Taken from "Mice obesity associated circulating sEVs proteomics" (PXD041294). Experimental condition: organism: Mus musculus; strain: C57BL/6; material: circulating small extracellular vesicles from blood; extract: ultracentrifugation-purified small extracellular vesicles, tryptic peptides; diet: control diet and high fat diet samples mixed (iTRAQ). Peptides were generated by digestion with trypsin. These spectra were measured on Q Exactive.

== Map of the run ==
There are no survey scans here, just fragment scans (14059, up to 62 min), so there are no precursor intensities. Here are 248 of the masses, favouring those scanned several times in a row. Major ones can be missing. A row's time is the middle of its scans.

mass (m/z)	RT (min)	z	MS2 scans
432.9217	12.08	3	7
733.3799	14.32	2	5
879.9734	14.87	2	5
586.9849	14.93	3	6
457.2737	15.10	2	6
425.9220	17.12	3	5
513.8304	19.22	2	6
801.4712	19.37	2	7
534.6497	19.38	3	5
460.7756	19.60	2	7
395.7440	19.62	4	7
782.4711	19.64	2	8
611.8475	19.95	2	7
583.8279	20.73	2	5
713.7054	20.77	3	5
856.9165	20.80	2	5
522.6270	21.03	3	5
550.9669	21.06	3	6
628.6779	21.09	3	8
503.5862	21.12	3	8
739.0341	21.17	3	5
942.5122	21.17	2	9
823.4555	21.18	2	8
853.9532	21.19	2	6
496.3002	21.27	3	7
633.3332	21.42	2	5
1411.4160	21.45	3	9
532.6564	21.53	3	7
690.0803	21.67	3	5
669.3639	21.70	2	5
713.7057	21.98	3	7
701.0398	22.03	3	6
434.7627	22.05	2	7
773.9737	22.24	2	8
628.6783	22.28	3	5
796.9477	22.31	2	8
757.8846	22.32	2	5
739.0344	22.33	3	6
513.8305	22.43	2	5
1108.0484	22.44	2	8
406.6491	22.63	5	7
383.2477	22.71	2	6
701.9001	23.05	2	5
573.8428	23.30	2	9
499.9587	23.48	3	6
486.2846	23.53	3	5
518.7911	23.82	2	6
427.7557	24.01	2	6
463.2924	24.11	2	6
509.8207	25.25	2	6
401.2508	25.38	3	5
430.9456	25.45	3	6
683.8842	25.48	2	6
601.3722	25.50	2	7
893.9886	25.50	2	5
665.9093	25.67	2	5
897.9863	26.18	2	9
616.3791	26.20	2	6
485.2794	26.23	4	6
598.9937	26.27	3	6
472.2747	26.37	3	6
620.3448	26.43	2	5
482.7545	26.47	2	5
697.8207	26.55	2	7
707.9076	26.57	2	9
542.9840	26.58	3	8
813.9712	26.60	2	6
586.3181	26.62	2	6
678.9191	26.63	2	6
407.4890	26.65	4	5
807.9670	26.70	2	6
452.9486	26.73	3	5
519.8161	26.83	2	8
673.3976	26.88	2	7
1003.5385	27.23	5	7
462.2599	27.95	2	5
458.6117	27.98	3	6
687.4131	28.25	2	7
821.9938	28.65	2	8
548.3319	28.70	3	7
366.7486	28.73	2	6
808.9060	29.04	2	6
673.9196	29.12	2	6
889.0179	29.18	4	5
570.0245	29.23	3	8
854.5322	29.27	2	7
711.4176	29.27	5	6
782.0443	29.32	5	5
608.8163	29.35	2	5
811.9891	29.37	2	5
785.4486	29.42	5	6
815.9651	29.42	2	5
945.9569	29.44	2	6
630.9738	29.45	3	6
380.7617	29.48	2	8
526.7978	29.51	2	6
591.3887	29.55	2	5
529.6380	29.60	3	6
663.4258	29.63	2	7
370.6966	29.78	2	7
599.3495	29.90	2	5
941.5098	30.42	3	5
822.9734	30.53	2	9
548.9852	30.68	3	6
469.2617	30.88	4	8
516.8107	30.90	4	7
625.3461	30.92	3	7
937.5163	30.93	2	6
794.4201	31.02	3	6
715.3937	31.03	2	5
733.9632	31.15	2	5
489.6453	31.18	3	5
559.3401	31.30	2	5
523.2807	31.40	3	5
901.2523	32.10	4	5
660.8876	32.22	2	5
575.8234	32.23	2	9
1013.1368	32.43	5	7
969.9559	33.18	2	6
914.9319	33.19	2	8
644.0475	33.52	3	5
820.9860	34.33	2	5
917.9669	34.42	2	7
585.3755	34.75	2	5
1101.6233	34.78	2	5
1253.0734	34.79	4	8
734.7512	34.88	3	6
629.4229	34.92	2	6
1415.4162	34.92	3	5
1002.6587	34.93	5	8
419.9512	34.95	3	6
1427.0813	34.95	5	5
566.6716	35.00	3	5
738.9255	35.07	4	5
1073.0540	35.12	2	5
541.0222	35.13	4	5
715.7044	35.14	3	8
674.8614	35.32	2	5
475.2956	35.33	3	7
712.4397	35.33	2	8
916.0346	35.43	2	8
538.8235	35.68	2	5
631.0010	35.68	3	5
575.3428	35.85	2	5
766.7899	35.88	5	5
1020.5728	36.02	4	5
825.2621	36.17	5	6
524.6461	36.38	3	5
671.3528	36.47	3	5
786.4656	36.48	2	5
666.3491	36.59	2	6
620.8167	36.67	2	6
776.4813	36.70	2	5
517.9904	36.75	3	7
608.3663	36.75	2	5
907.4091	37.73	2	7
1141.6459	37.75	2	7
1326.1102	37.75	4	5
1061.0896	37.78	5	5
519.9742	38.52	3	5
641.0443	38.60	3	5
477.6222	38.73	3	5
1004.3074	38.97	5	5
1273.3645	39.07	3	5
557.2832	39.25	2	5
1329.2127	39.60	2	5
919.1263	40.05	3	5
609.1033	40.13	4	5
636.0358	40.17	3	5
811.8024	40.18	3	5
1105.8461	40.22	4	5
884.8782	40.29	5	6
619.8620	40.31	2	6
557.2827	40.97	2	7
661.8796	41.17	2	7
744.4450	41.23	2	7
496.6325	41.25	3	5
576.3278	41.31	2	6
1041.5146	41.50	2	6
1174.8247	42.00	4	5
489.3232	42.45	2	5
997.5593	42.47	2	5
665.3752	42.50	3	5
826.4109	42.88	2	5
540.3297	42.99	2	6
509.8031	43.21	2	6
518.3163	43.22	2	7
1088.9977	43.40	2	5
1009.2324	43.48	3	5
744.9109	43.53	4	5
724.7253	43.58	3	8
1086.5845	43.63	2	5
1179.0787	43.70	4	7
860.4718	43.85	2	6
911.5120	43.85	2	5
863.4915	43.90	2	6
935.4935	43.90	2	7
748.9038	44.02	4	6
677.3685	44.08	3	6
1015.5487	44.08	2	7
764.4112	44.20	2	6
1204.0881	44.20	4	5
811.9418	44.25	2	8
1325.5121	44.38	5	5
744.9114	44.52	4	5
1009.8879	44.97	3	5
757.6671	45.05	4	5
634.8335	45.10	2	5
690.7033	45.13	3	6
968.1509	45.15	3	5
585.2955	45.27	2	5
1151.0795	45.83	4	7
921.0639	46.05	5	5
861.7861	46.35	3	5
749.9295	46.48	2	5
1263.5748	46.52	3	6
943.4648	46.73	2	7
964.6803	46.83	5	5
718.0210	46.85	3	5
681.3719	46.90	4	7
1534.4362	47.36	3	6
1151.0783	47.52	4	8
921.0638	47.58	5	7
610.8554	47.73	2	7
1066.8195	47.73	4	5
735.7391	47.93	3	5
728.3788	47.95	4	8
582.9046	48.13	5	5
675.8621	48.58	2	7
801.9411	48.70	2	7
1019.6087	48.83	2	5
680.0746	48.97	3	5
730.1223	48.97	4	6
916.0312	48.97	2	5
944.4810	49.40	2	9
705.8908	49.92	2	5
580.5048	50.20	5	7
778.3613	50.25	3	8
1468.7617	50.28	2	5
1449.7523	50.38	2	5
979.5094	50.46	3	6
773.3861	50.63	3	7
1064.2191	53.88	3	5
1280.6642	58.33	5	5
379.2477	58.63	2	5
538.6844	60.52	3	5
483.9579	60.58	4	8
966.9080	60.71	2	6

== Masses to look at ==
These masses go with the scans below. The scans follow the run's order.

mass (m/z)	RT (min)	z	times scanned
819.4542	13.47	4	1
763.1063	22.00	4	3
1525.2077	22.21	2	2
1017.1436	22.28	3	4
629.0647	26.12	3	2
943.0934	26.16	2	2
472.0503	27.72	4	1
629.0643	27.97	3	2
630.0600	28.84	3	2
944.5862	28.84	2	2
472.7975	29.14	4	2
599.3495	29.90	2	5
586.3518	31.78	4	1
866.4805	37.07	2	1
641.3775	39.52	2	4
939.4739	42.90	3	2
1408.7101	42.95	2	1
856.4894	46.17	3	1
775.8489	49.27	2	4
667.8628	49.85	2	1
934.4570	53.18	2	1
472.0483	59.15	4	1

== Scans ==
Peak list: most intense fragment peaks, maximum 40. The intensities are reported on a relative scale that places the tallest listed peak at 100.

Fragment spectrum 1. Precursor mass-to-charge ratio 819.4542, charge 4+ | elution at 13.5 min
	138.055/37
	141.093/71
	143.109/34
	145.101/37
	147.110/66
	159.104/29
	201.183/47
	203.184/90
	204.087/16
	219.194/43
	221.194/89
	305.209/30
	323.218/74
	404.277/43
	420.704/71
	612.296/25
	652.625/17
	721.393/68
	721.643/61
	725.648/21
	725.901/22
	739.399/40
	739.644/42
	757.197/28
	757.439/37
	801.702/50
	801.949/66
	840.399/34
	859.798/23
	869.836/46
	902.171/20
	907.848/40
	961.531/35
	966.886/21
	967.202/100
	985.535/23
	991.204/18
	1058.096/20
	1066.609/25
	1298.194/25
Labelled peaks: no ion series assigned
Candidate: not identified

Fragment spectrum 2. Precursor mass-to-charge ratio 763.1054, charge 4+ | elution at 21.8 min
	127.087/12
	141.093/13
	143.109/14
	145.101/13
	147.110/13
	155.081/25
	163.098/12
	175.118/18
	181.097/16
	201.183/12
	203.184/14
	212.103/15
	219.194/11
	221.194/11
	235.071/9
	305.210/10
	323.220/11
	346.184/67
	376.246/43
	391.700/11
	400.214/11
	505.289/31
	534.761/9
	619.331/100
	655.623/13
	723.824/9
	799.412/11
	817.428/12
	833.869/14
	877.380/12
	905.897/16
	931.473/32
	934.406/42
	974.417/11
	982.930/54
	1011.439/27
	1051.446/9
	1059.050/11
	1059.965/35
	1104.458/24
Labelled peaks: {"b3": 619.331, "y3": 346.184, "y20(2+)": 982.930, "b1": 376.246, "y19(2+)": 934.406, "y22(2+)": 1059.965, "b6": 931.473, "b2": 505.289, "y21(2+)": 1011.439, "PG internal": 155.081, "y12": 1104.458, "y1": 175.118, "y18(2+)": 905.897, "NP internal": 212.103, "y16(2+)": 833.869, "y20(3+)": 655.623, "b5": 817.428, "PG-28 internal": 127.087, "y17(2+)": 877.380, "b5-18": 799.412, "y20-17(2+)": 974.417, "tag ion": 305.210, "y22-17(2+)": 1051.446, "y14(2+)": 723.824}
Candidate: (itraq8)-AENPTNPGPGGSGYWRPGNSGSGSDGNR
Match confidence: very strong, 99%

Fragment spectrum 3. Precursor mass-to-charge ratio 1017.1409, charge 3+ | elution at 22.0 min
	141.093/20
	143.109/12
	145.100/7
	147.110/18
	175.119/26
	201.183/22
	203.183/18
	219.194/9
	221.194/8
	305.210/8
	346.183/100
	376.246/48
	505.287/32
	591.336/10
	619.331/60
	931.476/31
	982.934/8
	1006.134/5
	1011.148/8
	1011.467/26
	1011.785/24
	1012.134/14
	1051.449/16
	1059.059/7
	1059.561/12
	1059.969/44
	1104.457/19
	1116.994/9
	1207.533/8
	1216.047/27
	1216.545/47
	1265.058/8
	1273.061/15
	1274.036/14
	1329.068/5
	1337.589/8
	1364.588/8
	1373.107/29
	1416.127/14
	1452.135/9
Same neutral mass as scan 2, in a different charge state and at about the same time. The peaks in common include scan 2's b2, b3, b6, y1, y3, y12, y20(2+) and y22(2+).
Labelled peaks: {"y3": 346.183, "b3": 619.331, "b1": 376.246, "y25(2+) M+1": 1216.545, "y22(2+)": 1059.969, "b2": 505.287, "b6": 931.476, "y25(2+)": 1216.047, "precursor-17(3+)": 1011.467, "y1": 175.119, "y12": 1104.457, "y22-17(2+)": 1051.449, "y26(2+)": 1273.061, "a3": 591.336, "y23(2+)": 1116.994, "tag ion": 305.210, "y25-17(2+)": 1207.533, "y20(2+)": 982.934, "y27(2+)": 1337.589, "precursor-18(3+)": 1011.148, "y27-17(2+)": 1329.068}
Candidate: (itraq8)-AENPTNPGPGGSGYWRPGNSGSGSDGNR
Match confidence: strong, 90%

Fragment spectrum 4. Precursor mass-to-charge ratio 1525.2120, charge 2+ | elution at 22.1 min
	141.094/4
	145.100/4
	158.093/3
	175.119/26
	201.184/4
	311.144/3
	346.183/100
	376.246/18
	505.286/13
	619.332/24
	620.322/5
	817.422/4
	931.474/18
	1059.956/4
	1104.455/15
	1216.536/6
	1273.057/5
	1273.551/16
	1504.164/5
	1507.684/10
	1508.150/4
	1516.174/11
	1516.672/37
Same neutral mass as scan 3, at another charge and at about the same time. The peaks in common include that scan's b2, b3, b6, y1, y3, y12, y22(2+) and y26(2+).
Labelled peaks: {"y3": 346.183, "precursor-17(2+)": 1516.672, "y1": 175.119, "b3": 619.332, "b6": 931.474, "b1": 376.246, "y12": 1104.455, "b2": 505.286, "precursor-18(2+)": 1516.174, "y26(2+)": 1273.057, "y22(2+)": 1059.956, "b5": 817.422, "y1-17": 158.093}
Candidate: (itraq8)-AENPTNPGPGGSGYWRPGNSGSGSDGNR
Match confidence: strong, 90%

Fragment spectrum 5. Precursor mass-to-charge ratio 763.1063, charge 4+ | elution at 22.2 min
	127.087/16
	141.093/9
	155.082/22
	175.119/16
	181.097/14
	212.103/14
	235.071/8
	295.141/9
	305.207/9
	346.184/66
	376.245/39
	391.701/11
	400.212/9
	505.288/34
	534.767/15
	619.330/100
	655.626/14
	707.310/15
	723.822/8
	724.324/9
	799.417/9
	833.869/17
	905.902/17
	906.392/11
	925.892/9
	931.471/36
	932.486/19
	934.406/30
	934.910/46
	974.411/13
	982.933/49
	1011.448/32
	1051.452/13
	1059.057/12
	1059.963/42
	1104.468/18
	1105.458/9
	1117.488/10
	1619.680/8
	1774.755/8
Same precursor as scan 2 and at about the same time. Shared peaks include that scan's y14(2+), y16(2+), y18(2+), y19(2+), y20(2+), y20(3+), y21(2+) and y22(2+).
Labelled peaks: {"b3": 619.330, "y3": 346.184, "y20(2+)": 982.933, "y19(2+) M+1": 934.910, "y22(2+)": 1059.963, "b1": 376.245, "b6": 931.471, "b2": 505.288, "y21(2+)": 1011.448, "y19(2+)": 934.406, "PG internal": 155.082, "y12": 1104.468, "y16(2+)": 833.869, "y18(2+)": 905.902, "y1": 175.119, "PG-28 internal": 127.087, "NP internal": 212.103, "y20(3+)": 655.626, "y20-17(2+)": 974.411, "y22-17(2+)": 1051.452, "b5-18": 799.417, "y14(2+) M+1": 724.324, "y19-17(2+)": 925.892, "y14(2+)": 723.822}
Candidate: (itraq8)-AENPTNPGPGGSGYWRPGNSGSGSDGNR
Match confidence: strong, 90%

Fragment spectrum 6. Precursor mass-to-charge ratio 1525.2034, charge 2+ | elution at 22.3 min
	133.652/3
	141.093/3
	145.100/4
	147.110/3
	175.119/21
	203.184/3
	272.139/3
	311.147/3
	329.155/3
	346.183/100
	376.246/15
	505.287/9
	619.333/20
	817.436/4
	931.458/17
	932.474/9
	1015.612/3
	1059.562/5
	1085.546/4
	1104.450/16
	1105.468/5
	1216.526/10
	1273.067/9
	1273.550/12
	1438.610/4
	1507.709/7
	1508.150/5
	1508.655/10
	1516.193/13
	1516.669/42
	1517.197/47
Same neutral mass as scan 2, in a different charge state. The peaks in common include scan 2's b1, b2, b3, b5, y1, y3 and y12.
Labelled peaks: {"y3": 346.183, "precursor-17(2+)": 1516.669, "y1": 175.119, "b3": 619.333, "y12": 1104.450, "b1": 376.246, "precursor-18(2+)": 1516.193, "b2": 505.287, "y26(2+)": 1273.067, "b8": 1085.546, "b5": 817.436, "y3-17": 329.155, "y2-17": 272.139}
Candidate: (itraq8)-AENPTNPGPGGSGYWRPGNSGSGSDGNR
Match confidence: strong, 90%

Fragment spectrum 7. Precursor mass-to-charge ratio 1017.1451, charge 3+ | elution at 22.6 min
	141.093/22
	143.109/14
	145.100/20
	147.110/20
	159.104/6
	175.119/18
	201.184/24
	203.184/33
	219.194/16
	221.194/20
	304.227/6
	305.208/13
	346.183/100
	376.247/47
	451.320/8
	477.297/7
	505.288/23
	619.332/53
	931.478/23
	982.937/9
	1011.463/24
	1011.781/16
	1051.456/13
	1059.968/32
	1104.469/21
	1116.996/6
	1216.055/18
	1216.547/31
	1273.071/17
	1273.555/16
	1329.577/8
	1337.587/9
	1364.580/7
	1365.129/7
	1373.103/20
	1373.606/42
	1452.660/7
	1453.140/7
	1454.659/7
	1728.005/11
Same neutral mass as scan 4, in a different charge state and at about the same time. Shared peaks include that scan's b2, b3, b6, y1, y3, y12, y22(2+) and y26(2+).
Labelled peaks: {"y3": 346.183, "b3": 619.332, "b1": 376.247, "y22(2+)": 1059.968, "y25(2+) M+1": 1216.547, "y21(2+)": 1011.463, "b2": 505.288, "b6": 931.478, "y12": 1104.469, "y1": 175.119, "y25(2+)": 1216.055, "y26(2+)": 1273.071, "y22-17(2+)": 1051.456, "y27(2+)": 1337.587, "y20(2+)": 982.937, "a2": 477.297, "y23(2+)": 1116.996}
Candidate: (itraq8)-AENPTNPGPGGSGYWRPGNSGSGSDGNR
Match confidence: strong, 90%

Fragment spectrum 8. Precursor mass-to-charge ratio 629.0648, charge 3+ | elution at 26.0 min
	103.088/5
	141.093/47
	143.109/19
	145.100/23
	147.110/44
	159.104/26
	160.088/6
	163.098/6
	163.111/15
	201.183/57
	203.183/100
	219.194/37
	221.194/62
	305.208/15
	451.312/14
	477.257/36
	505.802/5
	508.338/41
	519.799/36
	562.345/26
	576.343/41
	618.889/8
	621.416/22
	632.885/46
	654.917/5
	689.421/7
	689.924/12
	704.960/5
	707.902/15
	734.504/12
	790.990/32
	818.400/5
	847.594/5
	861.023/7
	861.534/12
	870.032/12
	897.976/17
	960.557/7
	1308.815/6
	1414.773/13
Labelled peaks: {"b6(2+)": 632.885, "b5(2+)": 576.343, "y2": 508.338, "b4(2+)": 519.799, "b2": 477.257, "y3": 621.416, "tag ion": 305.208, "y1": 451.312, "y4": 734.504, "b7(2+)": 689.421, "y5": 847.594, "y7(2+)": 704.960}
Candidate: (itraq8)-GDK(itraq8)ELLIGK(itraq8)
Match confidence: very strong, 99%

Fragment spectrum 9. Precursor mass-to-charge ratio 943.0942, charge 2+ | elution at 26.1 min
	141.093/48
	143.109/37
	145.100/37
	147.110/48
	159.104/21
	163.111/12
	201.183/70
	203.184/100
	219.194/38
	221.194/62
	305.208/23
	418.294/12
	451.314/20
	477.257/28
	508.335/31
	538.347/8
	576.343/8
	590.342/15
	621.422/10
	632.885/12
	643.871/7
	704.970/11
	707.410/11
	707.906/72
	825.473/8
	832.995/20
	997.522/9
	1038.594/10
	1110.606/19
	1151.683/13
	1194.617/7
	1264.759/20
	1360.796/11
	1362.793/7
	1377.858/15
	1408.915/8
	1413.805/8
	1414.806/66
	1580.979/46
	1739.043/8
Same neutral mass as scan 8, at another charge and at about the same time. Recurring here: that scan's b2, b5(2+), b6(2+), y1, y2, y3 and y7(2+).
Labelled peaks: {"y2": 508.335, "b2": 477.257, "tag ion": 305.208, "y1": 451.314, "b6": 1264.759, "b7": 1377.858, "b5": 1151.683, "b6(2+)": 632.885, "y7(2+)": 704.970, "y3": 621.422, "b4": 1038.594, "b5(2+)": 576.343, "y7": 1408.915}
Candidate: (itraq8)-GDK(itraq8)ELLIGK(itraq8)
Match confidence: very strong, 99%

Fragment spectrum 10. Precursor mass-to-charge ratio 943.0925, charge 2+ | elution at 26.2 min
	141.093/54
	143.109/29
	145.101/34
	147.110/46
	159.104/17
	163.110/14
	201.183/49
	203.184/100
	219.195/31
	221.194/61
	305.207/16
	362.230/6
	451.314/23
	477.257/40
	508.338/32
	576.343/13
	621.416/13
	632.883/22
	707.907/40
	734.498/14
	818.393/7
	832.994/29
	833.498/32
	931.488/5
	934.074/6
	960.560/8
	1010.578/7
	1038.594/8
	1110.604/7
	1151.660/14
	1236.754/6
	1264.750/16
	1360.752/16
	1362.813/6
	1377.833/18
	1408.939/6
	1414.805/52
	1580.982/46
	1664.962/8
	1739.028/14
Same neutral mass as scan 8, at another charge and at about the same time. Shared peaks include that scan's b2, b5(2+), b6(2+), y1, y2, y3 and y4.
Labelled peaks: {"b2": 477.257, "y2": 508.338, "y1": 451.314, "b6(2+)": 632.883, "b7": 1377.833, "b6": 1264.750, "tag ion": 305.207, "y4": 734.498, "b5(2+)": 576.343, "y3": 621.416, "b4": 1038.594, "b1": 362.230, "precursor-18(2+)": 934.074}
Candidate: (itraq8)-GDK(itraq8)ELLIGK(itraq8)
Match confidence: very strong, 99%

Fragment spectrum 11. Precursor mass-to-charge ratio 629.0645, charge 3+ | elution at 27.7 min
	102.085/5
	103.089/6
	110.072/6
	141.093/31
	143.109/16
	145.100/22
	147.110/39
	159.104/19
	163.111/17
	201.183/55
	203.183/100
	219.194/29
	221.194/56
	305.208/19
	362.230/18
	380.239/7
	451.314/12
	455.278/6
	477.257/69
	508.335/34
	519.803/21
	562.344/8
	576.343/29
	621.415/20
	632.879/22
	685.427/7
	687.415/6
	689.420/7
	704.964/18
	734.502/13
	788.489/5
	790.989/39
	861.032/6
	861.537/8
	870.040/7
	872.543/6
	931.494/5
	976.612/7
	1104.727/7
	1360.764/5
The same precursor as scan 8, but 2 min later. The peaks in common include scan 8's b5(2+), b6(2+), b7(2+), y1, y2, y3, y4 and y7(2+).
Labelled peaks: {"b2": 477.257, "y2": 508.335, "b5(2+)": 576.343, "b6(2+)": 632.879, "b4(2+)": 519.803, "y3": 621.415, "tag ion": 305.208, "b1": 362.230, "y7(2+)": 704.964, "y4": 734.502, "y1": 451.314, "b7(2+)": 689.420, "y6": 976.612, "b3(2+)": 455.278}
Candidate: (itraq8)-GDK(itraq8)ELLIGK(itraq8)
Match confidence: very strong, 99%

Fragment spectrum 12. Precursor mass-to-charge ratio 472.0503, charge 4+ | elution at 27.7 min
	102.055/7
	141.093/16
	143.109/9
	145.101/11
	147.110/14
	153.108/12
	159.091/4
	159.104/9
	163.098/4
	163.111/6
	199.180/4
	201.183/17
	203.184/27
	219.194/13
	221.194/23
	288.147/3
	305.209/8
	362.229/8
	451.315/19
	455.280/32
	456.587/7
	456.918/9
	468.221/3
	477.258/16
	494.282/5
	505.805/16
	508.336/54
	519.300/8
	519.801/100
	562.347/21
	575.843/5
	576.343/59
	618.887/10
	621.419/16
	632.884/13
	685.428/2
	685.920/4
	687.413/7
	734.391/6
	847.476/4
The same neutral mass as scan 11, in a different charge state and at about the same time. Recurring here: that scan's b2, b3(2+), b4(2+), b5(2+), b6(2+), y1, y2 and y3.
Labelled peaks: {"b4(2+)": 519.801, "b5(2+)": 576.343, "y2": 508.336, "b3(2+)": 455.280, "K(itraq8)E internal": 562.347, "y1": 451.315, "y3": 621.419, "b2": 477.258, "b6(2+)": 632.884, "b1": 362.229, "tag ion": 305.209, "immonium E": 102.055}
Candidate: (itraq8)-GDK(itraq8)ELLIGK(itraq8)
Match confidence: very strong, 99%

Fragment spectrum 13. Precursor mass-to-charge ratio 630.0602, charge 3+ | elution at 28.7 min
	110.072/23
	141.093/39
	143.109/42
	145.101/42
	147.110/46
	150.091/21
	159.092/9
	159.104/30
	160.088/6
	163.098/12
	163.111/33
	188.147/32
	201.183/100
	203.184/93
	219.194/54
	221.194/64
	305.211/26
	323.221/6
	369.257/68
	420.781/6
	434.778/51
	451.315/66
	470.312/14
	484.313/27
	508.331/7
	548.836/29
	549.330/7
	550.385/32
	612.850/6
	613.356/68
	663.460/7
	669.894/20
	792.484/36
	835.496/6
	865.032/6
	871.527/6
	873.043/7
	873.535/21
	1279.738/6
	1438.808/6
Labelled peaks: {"b5(2+)": 613.356, "b1(2+)": 369.257, "y1": 451.315, "b2(2+)": 434.778, "y2": 550.385, "b4(2+)": 548.836, "b3(2+)": 484.313, "tag ion": 305.211, "b6(2+)": 669.894, "y3": 663.460}
Candidate: (itraq8)-K(itraq8)MVEEIVK(itraq8)
Match confidence: very strong, 99%

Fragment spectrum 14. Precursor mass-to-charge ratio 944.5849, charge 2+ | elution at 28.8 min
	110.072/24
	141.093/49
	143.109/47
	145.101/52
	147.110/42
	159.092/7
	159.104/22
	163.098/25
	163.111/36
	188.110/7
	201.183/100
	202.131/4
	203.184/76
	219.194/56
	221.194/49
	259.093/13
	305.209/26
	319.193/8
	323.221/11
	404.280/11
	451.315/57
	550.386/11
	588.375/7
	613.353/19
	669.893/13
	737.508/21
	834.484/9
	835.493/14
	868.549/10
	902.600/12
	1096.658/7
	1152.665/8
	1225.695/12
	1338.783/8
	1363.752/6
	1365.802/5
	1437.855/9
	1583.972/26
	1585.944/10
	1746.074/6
Same neutral mass as scan 13, at another charge and at about the same time. Shared peaks include that scan's b5(2+), b6(2+), y1 and y2.
Labelled peaks: {"y1": 451.315, "tag ion": 305.209, "b1": 737.508, "b5(2+)": 613.353, "b6(2+)": 669.893, "b5": 1225.695, "y2": 550.386, "b2": 868.549, "b7": 1437.855, "b6": 1338.783, "b4": 1096.658}
Candidate: (itraq8)-K(itraq8)MVEEIVK(itraq8)
Match confidence: very strong, 99%

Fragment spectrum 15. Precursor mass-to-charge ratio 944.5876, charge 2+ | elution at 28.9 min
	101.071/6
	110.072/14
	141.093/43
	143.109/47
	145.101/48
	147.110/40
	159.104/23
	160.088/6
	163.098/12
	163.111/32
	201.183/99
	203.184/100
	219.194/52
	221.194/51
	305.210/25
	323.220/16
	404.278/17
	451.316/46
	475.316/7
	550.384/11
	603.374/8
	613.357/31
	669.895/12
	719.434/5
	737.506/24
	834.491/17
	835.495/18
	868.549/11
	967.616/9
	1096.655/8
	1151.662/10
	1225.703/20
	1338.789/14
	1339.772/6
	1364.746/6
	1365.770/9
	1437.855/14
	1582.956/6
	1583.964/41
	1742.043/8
The same neutral mass as scan 13, at another charge and at about the same time. The peaks in common include that scan's b5(2+), b6(2+), y1 and y2.
Labelled peaks: {"y1": 451.316, "b5(2+)": 613.357, "tag ion": 305.210, "b1": 737.506, "b5": 1225.703, "b6": 1338.789, "b7": 1437.855, "b6(2+)": 669.895, "y2": 550.384, "b2": 868.549, "y7": 1151.662, "b3": 967.616, "b4": 1096.655, "b7(2+)": 719.434}
Candidate: (itraq8)-K(itraq8)MVEEIVK(itraq8)
Match confidence: very strong, 99%

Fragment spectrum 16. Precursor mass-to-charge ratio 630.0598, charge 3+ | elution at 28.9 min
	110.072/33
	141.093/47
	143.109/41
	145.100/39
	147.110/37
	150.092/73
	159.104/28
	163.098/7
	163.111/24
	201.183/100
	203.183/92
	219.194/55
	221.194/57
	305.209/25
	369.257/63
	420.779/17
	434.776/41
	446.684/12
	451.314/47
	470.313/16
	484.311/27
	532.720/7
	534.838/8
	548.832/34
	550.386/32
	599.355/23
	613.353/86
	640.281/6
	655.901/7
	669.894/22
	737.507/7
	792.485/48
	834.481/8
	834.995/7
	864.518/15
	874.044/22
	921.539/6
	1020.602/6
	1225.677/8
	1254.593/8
The same precursor as scan 13 and at about the same time. Recurring here: scan 13's b1(2+), b2(2+), b3(2+), b4(2+), b5(2+), b6(2+), y1 and y2.
Labelled peaks: {"b5(2+)": 613.353, "b1(2+)": 369.257, "y1": 451.314, "b2(2+)": 434.776, "b4(2+)": 548.832, "y2": 550.386, "b3(2+)": 484.311, "tag ion": 305.209, "b6(2+)": 669.894, "b1": 737.507}
Candidate: (itraq8)-K(itraq8)MVEEIVK(itraq8)
Match confidence: very strong, 99%

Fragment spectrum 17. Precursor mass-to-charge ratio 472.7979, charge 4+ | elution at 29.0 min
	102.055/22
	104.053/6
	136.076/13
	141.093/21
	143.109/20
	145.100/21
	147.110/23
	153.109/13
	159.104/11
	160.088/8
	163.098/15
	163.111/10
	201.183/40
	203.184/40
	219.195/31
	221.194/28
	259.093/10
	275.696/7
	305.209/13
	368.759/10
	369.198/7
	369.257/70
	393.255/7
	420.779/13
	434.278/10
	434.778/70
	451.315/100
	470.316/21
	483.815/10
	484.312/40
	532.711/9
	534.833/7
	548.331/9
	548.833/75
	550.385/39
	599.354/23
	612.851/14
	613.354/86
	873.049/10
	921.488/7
Same neutral mass as scan 15, in a different charge state and at about the same time. Recurring here: scan 15's b5(2+), y1 and y2.
Labelled peaks: {"y1": 451.315, "b5(2+)": 613.354, "b4(2+)": 548.833, "b2(2+)": 434.778, "b1(2+)": 369.257, "b3(2+)": 484.312, "y2": 550.385, "immonium E": 102.055, "tag ion": 305.209, "EE internal": 259.093, "y2(2+)": 275.696, "immonium M": 104.053}
Candidate: (itraq8)-K(itraq8)MVEEIVK(itraq8)
Match confidence: very strong, 99%

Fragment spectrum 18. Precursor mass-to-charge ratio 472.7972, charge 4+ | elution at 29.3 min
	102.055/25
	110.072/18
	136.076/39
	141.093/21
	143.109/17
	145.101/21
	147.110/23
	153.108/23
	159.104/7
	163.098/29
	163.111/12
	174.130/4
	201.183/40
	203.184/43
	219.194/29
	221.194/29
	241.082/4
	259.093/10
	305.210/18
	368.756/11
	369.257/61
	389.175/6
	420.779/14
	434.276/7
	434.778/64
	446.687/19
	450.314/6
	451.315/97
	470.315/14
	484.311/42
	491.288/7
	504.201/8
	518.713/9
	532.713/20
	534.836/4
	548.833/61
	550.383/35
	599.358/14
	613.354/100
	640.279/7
Same neutral mass as scan 13, at another charge. Recurring here: that scan's b1(2+), b2(2+), b3(2+), b4(2+), b5(2+), y1 and y2.
Labelled peaks: {"b5(2+)": 613.354, "y1": 451.315, "b2(2+)": 434.778, "b4(2+)": 548.833, "b1(2+)": 369.257, "b3(2+)": 484.311, "y2": 550.383, "immonium E": 102.055, "tag ion": 305.210, "EE internal": 259.093, "EE-18 internal": 241.082}
Candidate: (itraq8)-K(itraq8)MVEEIVK(itraq8)
Match confidence: very strong, 99%

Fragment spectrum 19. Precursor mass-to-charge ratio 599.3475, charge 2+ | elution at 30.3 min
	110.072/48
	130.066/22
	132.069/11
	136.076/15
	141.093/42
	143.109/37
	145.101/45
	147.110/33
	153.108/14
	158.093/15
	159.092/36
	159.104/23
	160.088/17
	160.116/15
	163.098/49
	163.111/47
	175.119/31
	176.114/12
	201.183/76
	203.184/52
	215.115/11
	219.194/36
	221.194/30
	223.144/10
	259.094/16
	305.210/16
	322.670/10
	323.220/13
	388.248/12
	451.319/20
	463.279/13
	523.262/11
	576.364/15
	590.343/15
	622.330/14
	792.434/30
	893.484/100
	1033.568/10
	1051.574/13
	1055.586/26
Labelled peaks: {"y1": 175.119, "y8": 792.434, "tag ion": 305.210, "b3": 576.364, "y1-17": 158.093, "precursor-18(2+)": 590.343, "y6": 622.330, "b2": 463.279, "y5": 523.262, "y2-17": 215.115}
Candidate: (itraq8)-TGIVSGFGR
Match confidence: strong, 90%

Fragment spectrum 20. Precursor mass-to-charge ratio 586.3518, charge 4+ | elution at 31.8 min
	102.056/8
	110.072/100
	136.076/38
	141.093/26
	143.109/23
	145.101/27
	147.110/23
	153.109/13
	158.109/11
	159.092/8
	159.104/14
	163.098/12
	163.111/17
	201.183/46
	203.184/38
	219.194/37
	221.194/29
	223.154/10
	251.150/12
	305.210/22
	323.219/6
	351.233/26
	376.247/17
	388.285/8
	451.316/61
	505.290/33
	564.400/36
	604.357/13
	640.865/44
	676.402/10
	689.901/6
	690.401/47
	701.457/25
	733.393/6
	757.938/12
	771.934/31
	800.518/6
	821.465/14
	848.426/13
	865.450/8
Labelled peaks: {"immonium H": 110.072, "y1": 451.316, "b7(2+)": 690.401, "b6(2+)": 640.865, "immonium Y": 136.076, "y2": 564.400, "b2": 505.290, "b8(2+)": 771.934, "y3(2+)": 351.233, "y3": 701.457, "tag ion": 305.210, "b1": 376.247, "b9(2+)": 821.465, "b5": 848.426, "b3": 604.357, "HL internal": 251.150, "HL-28 internal": 223.154, "immonium E": 102.056, "b4": 733.393}
Candidate: (itraq8)-AEVEDK(itraq8)VYVHLK(itraq8)
Match confidence: very strong, 99%

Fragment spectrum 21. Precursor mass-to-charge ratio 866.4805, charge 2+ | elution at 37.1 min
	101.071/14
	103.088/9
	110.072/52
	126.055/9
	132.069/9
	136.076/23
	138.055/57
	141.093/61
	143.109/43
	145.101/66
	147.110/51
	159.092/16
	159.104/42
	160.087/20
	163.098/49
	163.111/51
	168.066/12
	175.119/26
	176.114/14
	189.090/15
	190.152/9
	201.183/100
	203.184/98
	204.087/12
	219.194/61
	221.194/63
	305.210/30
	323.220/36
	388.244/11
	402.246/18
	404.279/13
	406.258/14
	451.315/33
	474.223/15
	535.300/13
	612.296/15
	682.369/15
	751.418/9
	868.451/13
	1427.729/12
Labelled peaks: {"y1": 451.315, "tag ion": 305.210, "immonium W": 159.092, "b3": 682.369, "b1": 406.258, "b2": 535.300, "b4": 868.451, "y4": 751.418}
Candidate: (itraq8)-TEFWLGNEK(itraq8)
Match confidence: strong, 85%
Could also be: other (very weak, 15%)

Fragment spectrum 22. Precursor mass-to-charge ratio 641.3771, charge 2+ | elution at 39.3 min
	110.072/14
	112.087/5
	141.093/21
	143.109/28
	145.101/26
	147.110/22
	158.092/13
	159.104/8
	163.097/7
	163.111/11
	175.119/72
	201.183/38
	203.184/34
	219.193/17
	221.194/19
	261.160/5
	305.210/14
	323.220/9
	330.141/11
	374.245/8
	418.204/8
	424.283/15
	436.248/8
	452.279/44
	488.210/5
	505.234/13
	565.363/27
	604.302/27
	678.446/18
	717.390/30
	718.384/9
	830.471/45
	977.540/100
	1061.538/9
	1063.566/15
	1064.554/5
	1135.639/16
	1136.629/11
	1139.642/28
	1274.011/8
Labelled peaks: {"y1": 175.119, "y8": 830.471, "b1": 452.279, "y7": 717.390, "y6": 604.302, "b2": 565.363, "b3": 678.446, "a1": 424.283, "tag ion": 305.210, "y5": 505.234, "y1-17": 158.092, "y3-17": 330.141, "y4": 418.204, "immonium R-17": 112.087, "y5-17": 488.210}
Candidate: (itraq8)-FLLVSAGDR
Match confidence: very strong, 99%

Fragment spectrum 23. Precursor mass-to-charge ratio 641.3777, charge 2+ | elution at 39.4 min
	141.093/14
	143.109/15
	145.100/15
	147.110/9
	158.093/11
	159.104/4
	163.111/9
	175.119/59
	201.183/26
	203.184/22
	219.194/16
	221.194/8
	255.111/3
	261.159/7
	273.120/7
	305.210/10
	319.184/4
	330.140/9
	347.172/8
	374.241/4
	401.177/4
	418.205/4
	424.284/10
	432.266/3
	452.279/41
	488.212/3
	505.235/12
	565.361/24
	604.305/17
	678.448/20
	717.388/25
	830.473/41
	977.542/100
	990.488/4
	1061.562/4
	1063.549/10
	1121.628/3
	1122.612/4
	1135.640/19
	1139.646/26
Same precursor as scan 22 and at about the same time. Shared peaks include that scan's b2, b3, y1, y4, y5, y6, y7 and y8.
Labelled peaks: {"y1": 175.119, "y8": 830.473, "b1": 452.279, "y7": 717.388, "b2": 565.361, "b3": 678.448, "y6": 604.305, "y5": 505.235, "y1-17": 158.093, "tag ion": 305.210, "a1": 424.284, "y3-17": 330.140, "y2-17": 273.120, "y4-17": 401.177, "y4": 418.205, "y5-17": 488.212}
Candidate: (itraq8)-FLLVSAGDR
Match confidence: very strong, 99%

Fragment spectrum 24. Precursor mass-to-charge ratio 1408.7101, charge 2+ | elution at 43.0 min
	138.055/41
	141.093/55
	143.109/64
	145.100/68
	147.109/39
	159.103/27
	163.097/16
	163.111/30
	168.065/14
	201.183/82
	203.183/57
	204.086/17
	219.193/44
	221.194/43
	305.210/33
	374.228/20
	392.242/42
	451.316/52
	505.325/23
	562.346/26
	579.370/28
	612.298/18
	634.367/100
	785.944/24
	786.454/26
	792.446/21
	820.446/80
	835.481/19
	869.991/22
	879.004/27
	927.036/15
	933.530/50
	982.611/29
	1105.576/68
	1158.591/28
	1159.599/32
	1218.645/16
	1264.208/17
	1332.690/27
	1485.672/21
Labelled peaks: {"b3": 634.367, "b4": 820.446, "b7": 1105.576, "y1": 451.316, "b5": 933.530, "b1": 392.242, "tag ion": 305.210, "y8 M+1": 1159.599, "y8": 1158.591, "y2": 579.370, "b9": 1332.690, "y2-17": 562.346, "b2": 505.325, "a4": 792.446, "b8": 1218.645}
Candidate: (itraq8)-SLEWIGDINPNN(deam)GGTSYNQK(itraq8)
Match confidence: moderate, 80%
Could also be: (itraq8)-SLEWIGDINPN(deam)NGGTSYNQK(itraq8) (very weak, 10%); (itraq8)-SLEWIGDINPNNGGTSYN(deam)QK(itraq8) (very weak, 5%)
These differ only in where the modification sits.

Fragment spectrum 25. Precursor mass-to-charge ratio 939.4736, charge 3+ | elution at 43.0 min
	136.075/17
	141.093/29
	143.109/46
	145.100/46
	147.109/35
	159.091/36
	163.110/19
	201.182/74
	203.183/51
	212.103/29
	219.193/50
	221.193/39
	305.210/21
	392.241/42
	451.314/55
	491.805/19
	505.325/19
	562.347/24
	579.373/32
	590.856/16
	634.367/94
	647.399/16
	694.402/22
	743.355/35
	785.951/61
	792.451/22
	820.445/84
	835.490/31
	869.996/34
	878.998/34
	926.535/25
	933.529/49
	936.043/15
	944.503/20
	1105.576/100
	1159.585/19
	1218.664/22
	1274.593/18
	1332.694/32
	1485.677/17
Labelled peaks: {"b7": 1105.576, "b3": 634.367, "b4": 820.445, "y1": 451.314, "b5": 933.529, "b1": 392.241, "immonium W": 159.091, "b9": 1332.694, "y2": 579.373, "NP internal": 212.103, "y2-17": 562.347, "a4": 792.451, "y3": 694.402, "b8": 1218.664, "tag ion": 305.210, "y5": 944.503, "y8": 1159.585, "b2": 505.325, "immonium Y": 136.075}
Candidate: (itraq8)-SLEWIGDINPNNGGTSYN(deam)QK(itraq8)
Match confidence: very strong, 98%

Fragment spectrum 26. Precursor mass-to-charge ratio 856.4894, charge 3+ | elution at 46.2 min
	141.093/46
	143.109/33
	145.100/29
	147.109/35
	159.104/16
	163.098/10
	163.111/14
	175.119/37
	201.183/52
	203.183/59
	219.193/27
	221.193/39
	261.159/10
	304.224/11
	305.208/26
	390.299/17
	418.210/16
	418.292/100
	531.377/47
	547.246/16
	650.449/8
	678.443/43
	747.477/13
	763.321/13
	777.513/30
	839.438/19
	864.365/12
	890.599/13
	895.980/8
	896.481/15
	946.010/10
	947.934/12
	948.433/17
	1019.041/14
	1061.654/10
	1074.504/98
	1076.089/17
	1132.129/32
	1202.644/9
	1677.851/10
Labelled peaks: {"b1": 418.292, "y9": 1074.504, "b2": 531.377, "b3": 678.443, "y1": 175.119, "b4": 777.513, "y12(2+)": 839.438, "a1": 390.299, "y3": 418.210, "y4": 547.246, "y13(2+) M+1": 896.481, "y15(2+)": 1019.041, "b8(2+)": 747.477, "y6": 763.321, "b5": 890.599, "y7": 864.365, "y12": 1677.851, "b7": 1061.654, "IF internal": 261.159, "y13(2+)": 895.980, "a3": 650.449}
Candidate: (itraq8)-LIFVLGNK(itraq8)PLTSEENER
Match confidence: very strong, 99%

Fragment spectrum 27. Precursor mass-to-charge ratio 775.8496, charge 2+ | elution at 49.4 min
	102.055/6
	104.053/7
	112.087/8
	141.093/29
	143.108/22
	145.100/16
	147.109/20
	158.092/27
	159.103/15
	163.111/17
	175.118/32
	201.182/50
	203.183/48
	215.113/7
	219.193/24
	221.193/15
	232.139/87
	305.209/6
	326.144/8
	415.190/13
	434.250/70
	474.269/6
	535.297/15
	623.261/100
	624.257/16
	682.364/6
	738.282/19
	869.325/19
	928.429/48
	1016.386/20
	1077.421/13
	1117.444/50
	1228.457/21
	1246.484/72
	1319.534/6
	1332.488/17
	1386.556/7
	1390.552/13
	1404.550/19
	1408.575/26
Labelled peaks: {"y5": 623.261, "y2": 232.139, "b1": 434.250, "y9": 1117.444, "b5": 928.429, "y1": 175.118, "y1-17": 158.092, "y8": 1016.386, "y6": 738.282, "y7": 869.325, "b2": 535.297, "b6": 1077.421, "immonium R-17": 112.087, "immonium M": 104.053, "y2-17": 215.113, "y4": 474.269, "b3": 682.364, "b8": 1319.534, "tag ion": 305.209, "immonium E": 102.055}
Candidate: [+304.2054]-ETFMDC[+45.9877]LEGR
Match confidence: strong, 90%

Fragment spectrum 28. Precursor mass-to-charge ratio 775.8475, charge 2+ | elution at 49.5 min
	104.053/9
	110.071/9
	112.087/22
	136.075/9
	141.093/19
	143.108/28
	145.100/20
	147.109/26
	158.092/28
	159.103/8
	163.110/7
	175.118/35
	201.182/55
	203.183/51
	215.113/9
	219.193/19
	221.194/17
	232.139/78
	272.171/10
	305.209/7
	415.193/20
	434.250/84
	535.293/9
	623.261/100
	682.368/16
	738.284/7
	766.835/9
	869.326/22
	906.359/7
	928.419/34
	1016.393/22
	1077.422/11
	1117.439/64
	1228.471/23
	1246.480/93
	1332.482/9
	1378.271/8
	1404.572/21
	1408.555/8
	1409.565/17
The same precursor as scan 27 and at about the same time. Recurring here: scan 27's b6, y1, y2, y5, y6, y7, y8 and y9.
Labelled peaks: {"y5": 623.261, "b1": 434.250, "y2": 232.139, "y9": 1117.439, "y1": 175.118, "b5": 928.419, "y1-17": 158.092, "y8": 1016.393, "immonium R-17": 112.087, "y7": 869.326, "b3": 682.368, "b6": 1077.422, "y2-17": 215.113, "immonium M": 104.053, "precursor-18(2+)": 766.835, "b2": 535.293, "y6": 738.284, "tag ion": 305.209}
Candidate: [+304.2054]-ETFMDC[+45.9877]LEGR
Match confidence: strong, 90%

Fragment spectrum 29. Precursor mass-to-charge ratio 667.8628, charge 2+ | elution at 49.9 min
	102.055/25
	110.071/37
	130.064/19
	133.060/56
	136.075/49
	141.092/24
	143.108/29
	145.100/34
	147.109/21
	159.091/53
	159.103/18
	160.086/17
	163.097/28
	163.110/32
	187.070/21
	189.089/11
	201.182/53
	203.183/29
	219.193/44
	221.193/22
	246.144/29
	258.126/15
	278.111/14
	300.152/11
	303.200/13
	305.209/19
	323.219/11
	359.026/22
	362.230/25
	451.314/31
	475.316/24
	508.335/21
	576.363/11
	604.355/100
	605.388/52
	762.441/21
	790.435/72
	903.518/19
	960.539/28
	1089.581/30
Labelled peaks: {"b3": 604.355, "b4": 790.435, "y1": 133.060, "immonium W": 159.091, "b7": 1089.581, "y2": 246.144, "b6": 960.539, "b1": 362.230, "immonium E": 102.055, "b2": 475.316, "a4": 762.441, "tag ion": 305.209, "b5": 903.518, "a3": 576.363, "IGE internal": 300.152}
Candidate: (itraq8)-GLEWIGEIN
Match confidence: very strong, 99%

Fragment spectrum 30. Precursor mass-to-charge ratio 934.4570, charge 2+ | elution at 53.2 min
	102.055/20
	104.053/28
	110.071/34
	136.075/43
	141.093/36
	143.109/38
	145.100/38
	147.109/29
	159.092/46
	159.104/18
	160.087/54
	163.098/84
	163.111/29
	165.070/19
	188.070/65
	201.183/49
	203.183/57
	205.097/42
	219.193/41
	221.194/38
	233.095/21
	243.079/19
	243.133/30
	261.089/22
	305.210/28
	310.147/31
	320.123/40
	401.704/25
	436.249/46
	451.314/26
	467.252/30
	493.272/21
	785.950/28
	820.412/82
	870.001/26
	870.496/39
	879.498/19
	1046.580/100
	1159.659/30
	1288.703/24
Labelled peaks: {"b7": 1046.580, "b5": 820.412, "b1": 436.249, "immonium W": 159.092, "y1": 205.097, "y2": 320.123, "b8": 1159.659, "immonium M": 104.053, "tag ion": 305.210, "b9": 1288.703, "b2": 493.272, "immonium E": 102.055}
Candidate: (itraq8)-MGPTELLIEMEDW
Match confidence: very strong, 99%

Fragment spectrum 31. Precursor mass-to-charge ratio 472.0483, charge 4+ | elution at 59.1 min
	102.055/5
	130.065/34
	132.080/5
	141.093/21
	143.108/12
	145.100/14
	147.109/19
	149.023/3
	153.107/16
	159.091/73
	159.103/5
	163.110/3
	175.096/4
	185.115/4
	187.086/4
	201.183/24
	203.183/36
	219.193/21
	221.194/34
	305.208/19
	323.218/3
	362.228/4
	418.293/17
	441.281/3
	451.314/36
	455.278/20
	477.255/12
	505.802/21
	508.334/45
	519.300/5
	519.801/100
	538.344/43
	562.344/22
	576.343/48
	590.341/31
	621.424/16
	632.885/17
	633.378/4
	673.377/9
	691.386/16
The same neutral mass as scan 10, at another charge, but 33 min later. Recurring here: that scan's b1, b2, b5(2+), b6(2+), y1, y2 and y3.
Labelled peaks: {"b4(2+)": 519.801, "b5(2+)": 576.343, "y2": 508.334, "y1": 451.314, "b3(2+)": 455.278, "tag ion": 305.208, "b6(2+)": 632.885, "y3": 621.424, "b2": 477.255, "immonium E": 102.055, "b1": 362.228}
Candidate: (itraq8)-GDK(itraq8)ELLIGK(itraq8)
Match confidence: strong, 90%

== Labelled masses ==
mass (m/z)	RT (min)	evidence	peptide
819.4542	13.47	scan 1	unassigned
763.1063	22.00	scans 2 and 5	(itraq8)-AENPTNPGPGGSGYWRPGNSGSGSDGNR
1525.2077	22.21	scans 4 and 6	(itraq8)-AENPTNPGPGGSGYWRPGNSGSGSDGNR
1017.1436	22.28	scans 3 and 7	(itraq8)-AENPTNPGPGGSGYWRPGNSGSGSDGNR
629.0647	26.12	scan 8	(itraq8)-GDK(itraq8)ELLIGK(itraq8)
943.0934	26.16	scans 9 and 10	(itraq8)-GDK(itraq8)ELLIGK(itraq8)
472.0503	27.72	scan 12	(itraq8)-GDK(itraq8)ELLIGK(itraq8)
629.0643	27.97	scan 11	(itraq8)-GDK(itraq8)ELLIGK(itraq8)
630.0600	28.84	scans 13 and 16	(itraq8)-K(itraq8)MVEEIVK(itraq8)
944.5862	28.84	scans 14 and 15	(itraq8)-K(itraq8)MVEEIVK(itraq8)
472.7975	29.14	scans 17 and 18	(itraq8)-K(itraq8)MVEEIVK(itraq8)
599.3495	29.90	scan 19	(itraq8)-TGIVSGFGR
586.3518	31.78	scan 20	(itraq8)-AEVEDK(itraq8)VYVHLK(itraq8)
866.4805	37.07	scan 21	(itraq8)-TEFWLGNEK(itraq8)
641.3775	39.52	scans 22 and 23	(itraq8)-FLLVSAGDR
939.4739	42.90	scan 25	(itraq8)-SLEWIGDINPNNGGTSYN(deam)QK(itraq8)
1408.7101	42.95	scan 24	(itraq8)-SLEWIGDINPNN(deam)GGTSYNQK(itraq8) (site uncertain)
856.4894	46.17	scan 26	(itraq8)-LIFVLGNK(itraq8)PLTSEENER
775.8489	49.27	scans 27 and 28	[+304.2054]-ETFMDC[+45.9877]LEGR
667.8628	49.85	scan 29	(itraq8)-GLEWIGEIN
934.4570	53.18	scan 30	(itraq8)-MGPTELLIEMEDW
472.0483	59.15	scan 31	(itraq8)-GDK(itraq8)ELLIGK(itraq8)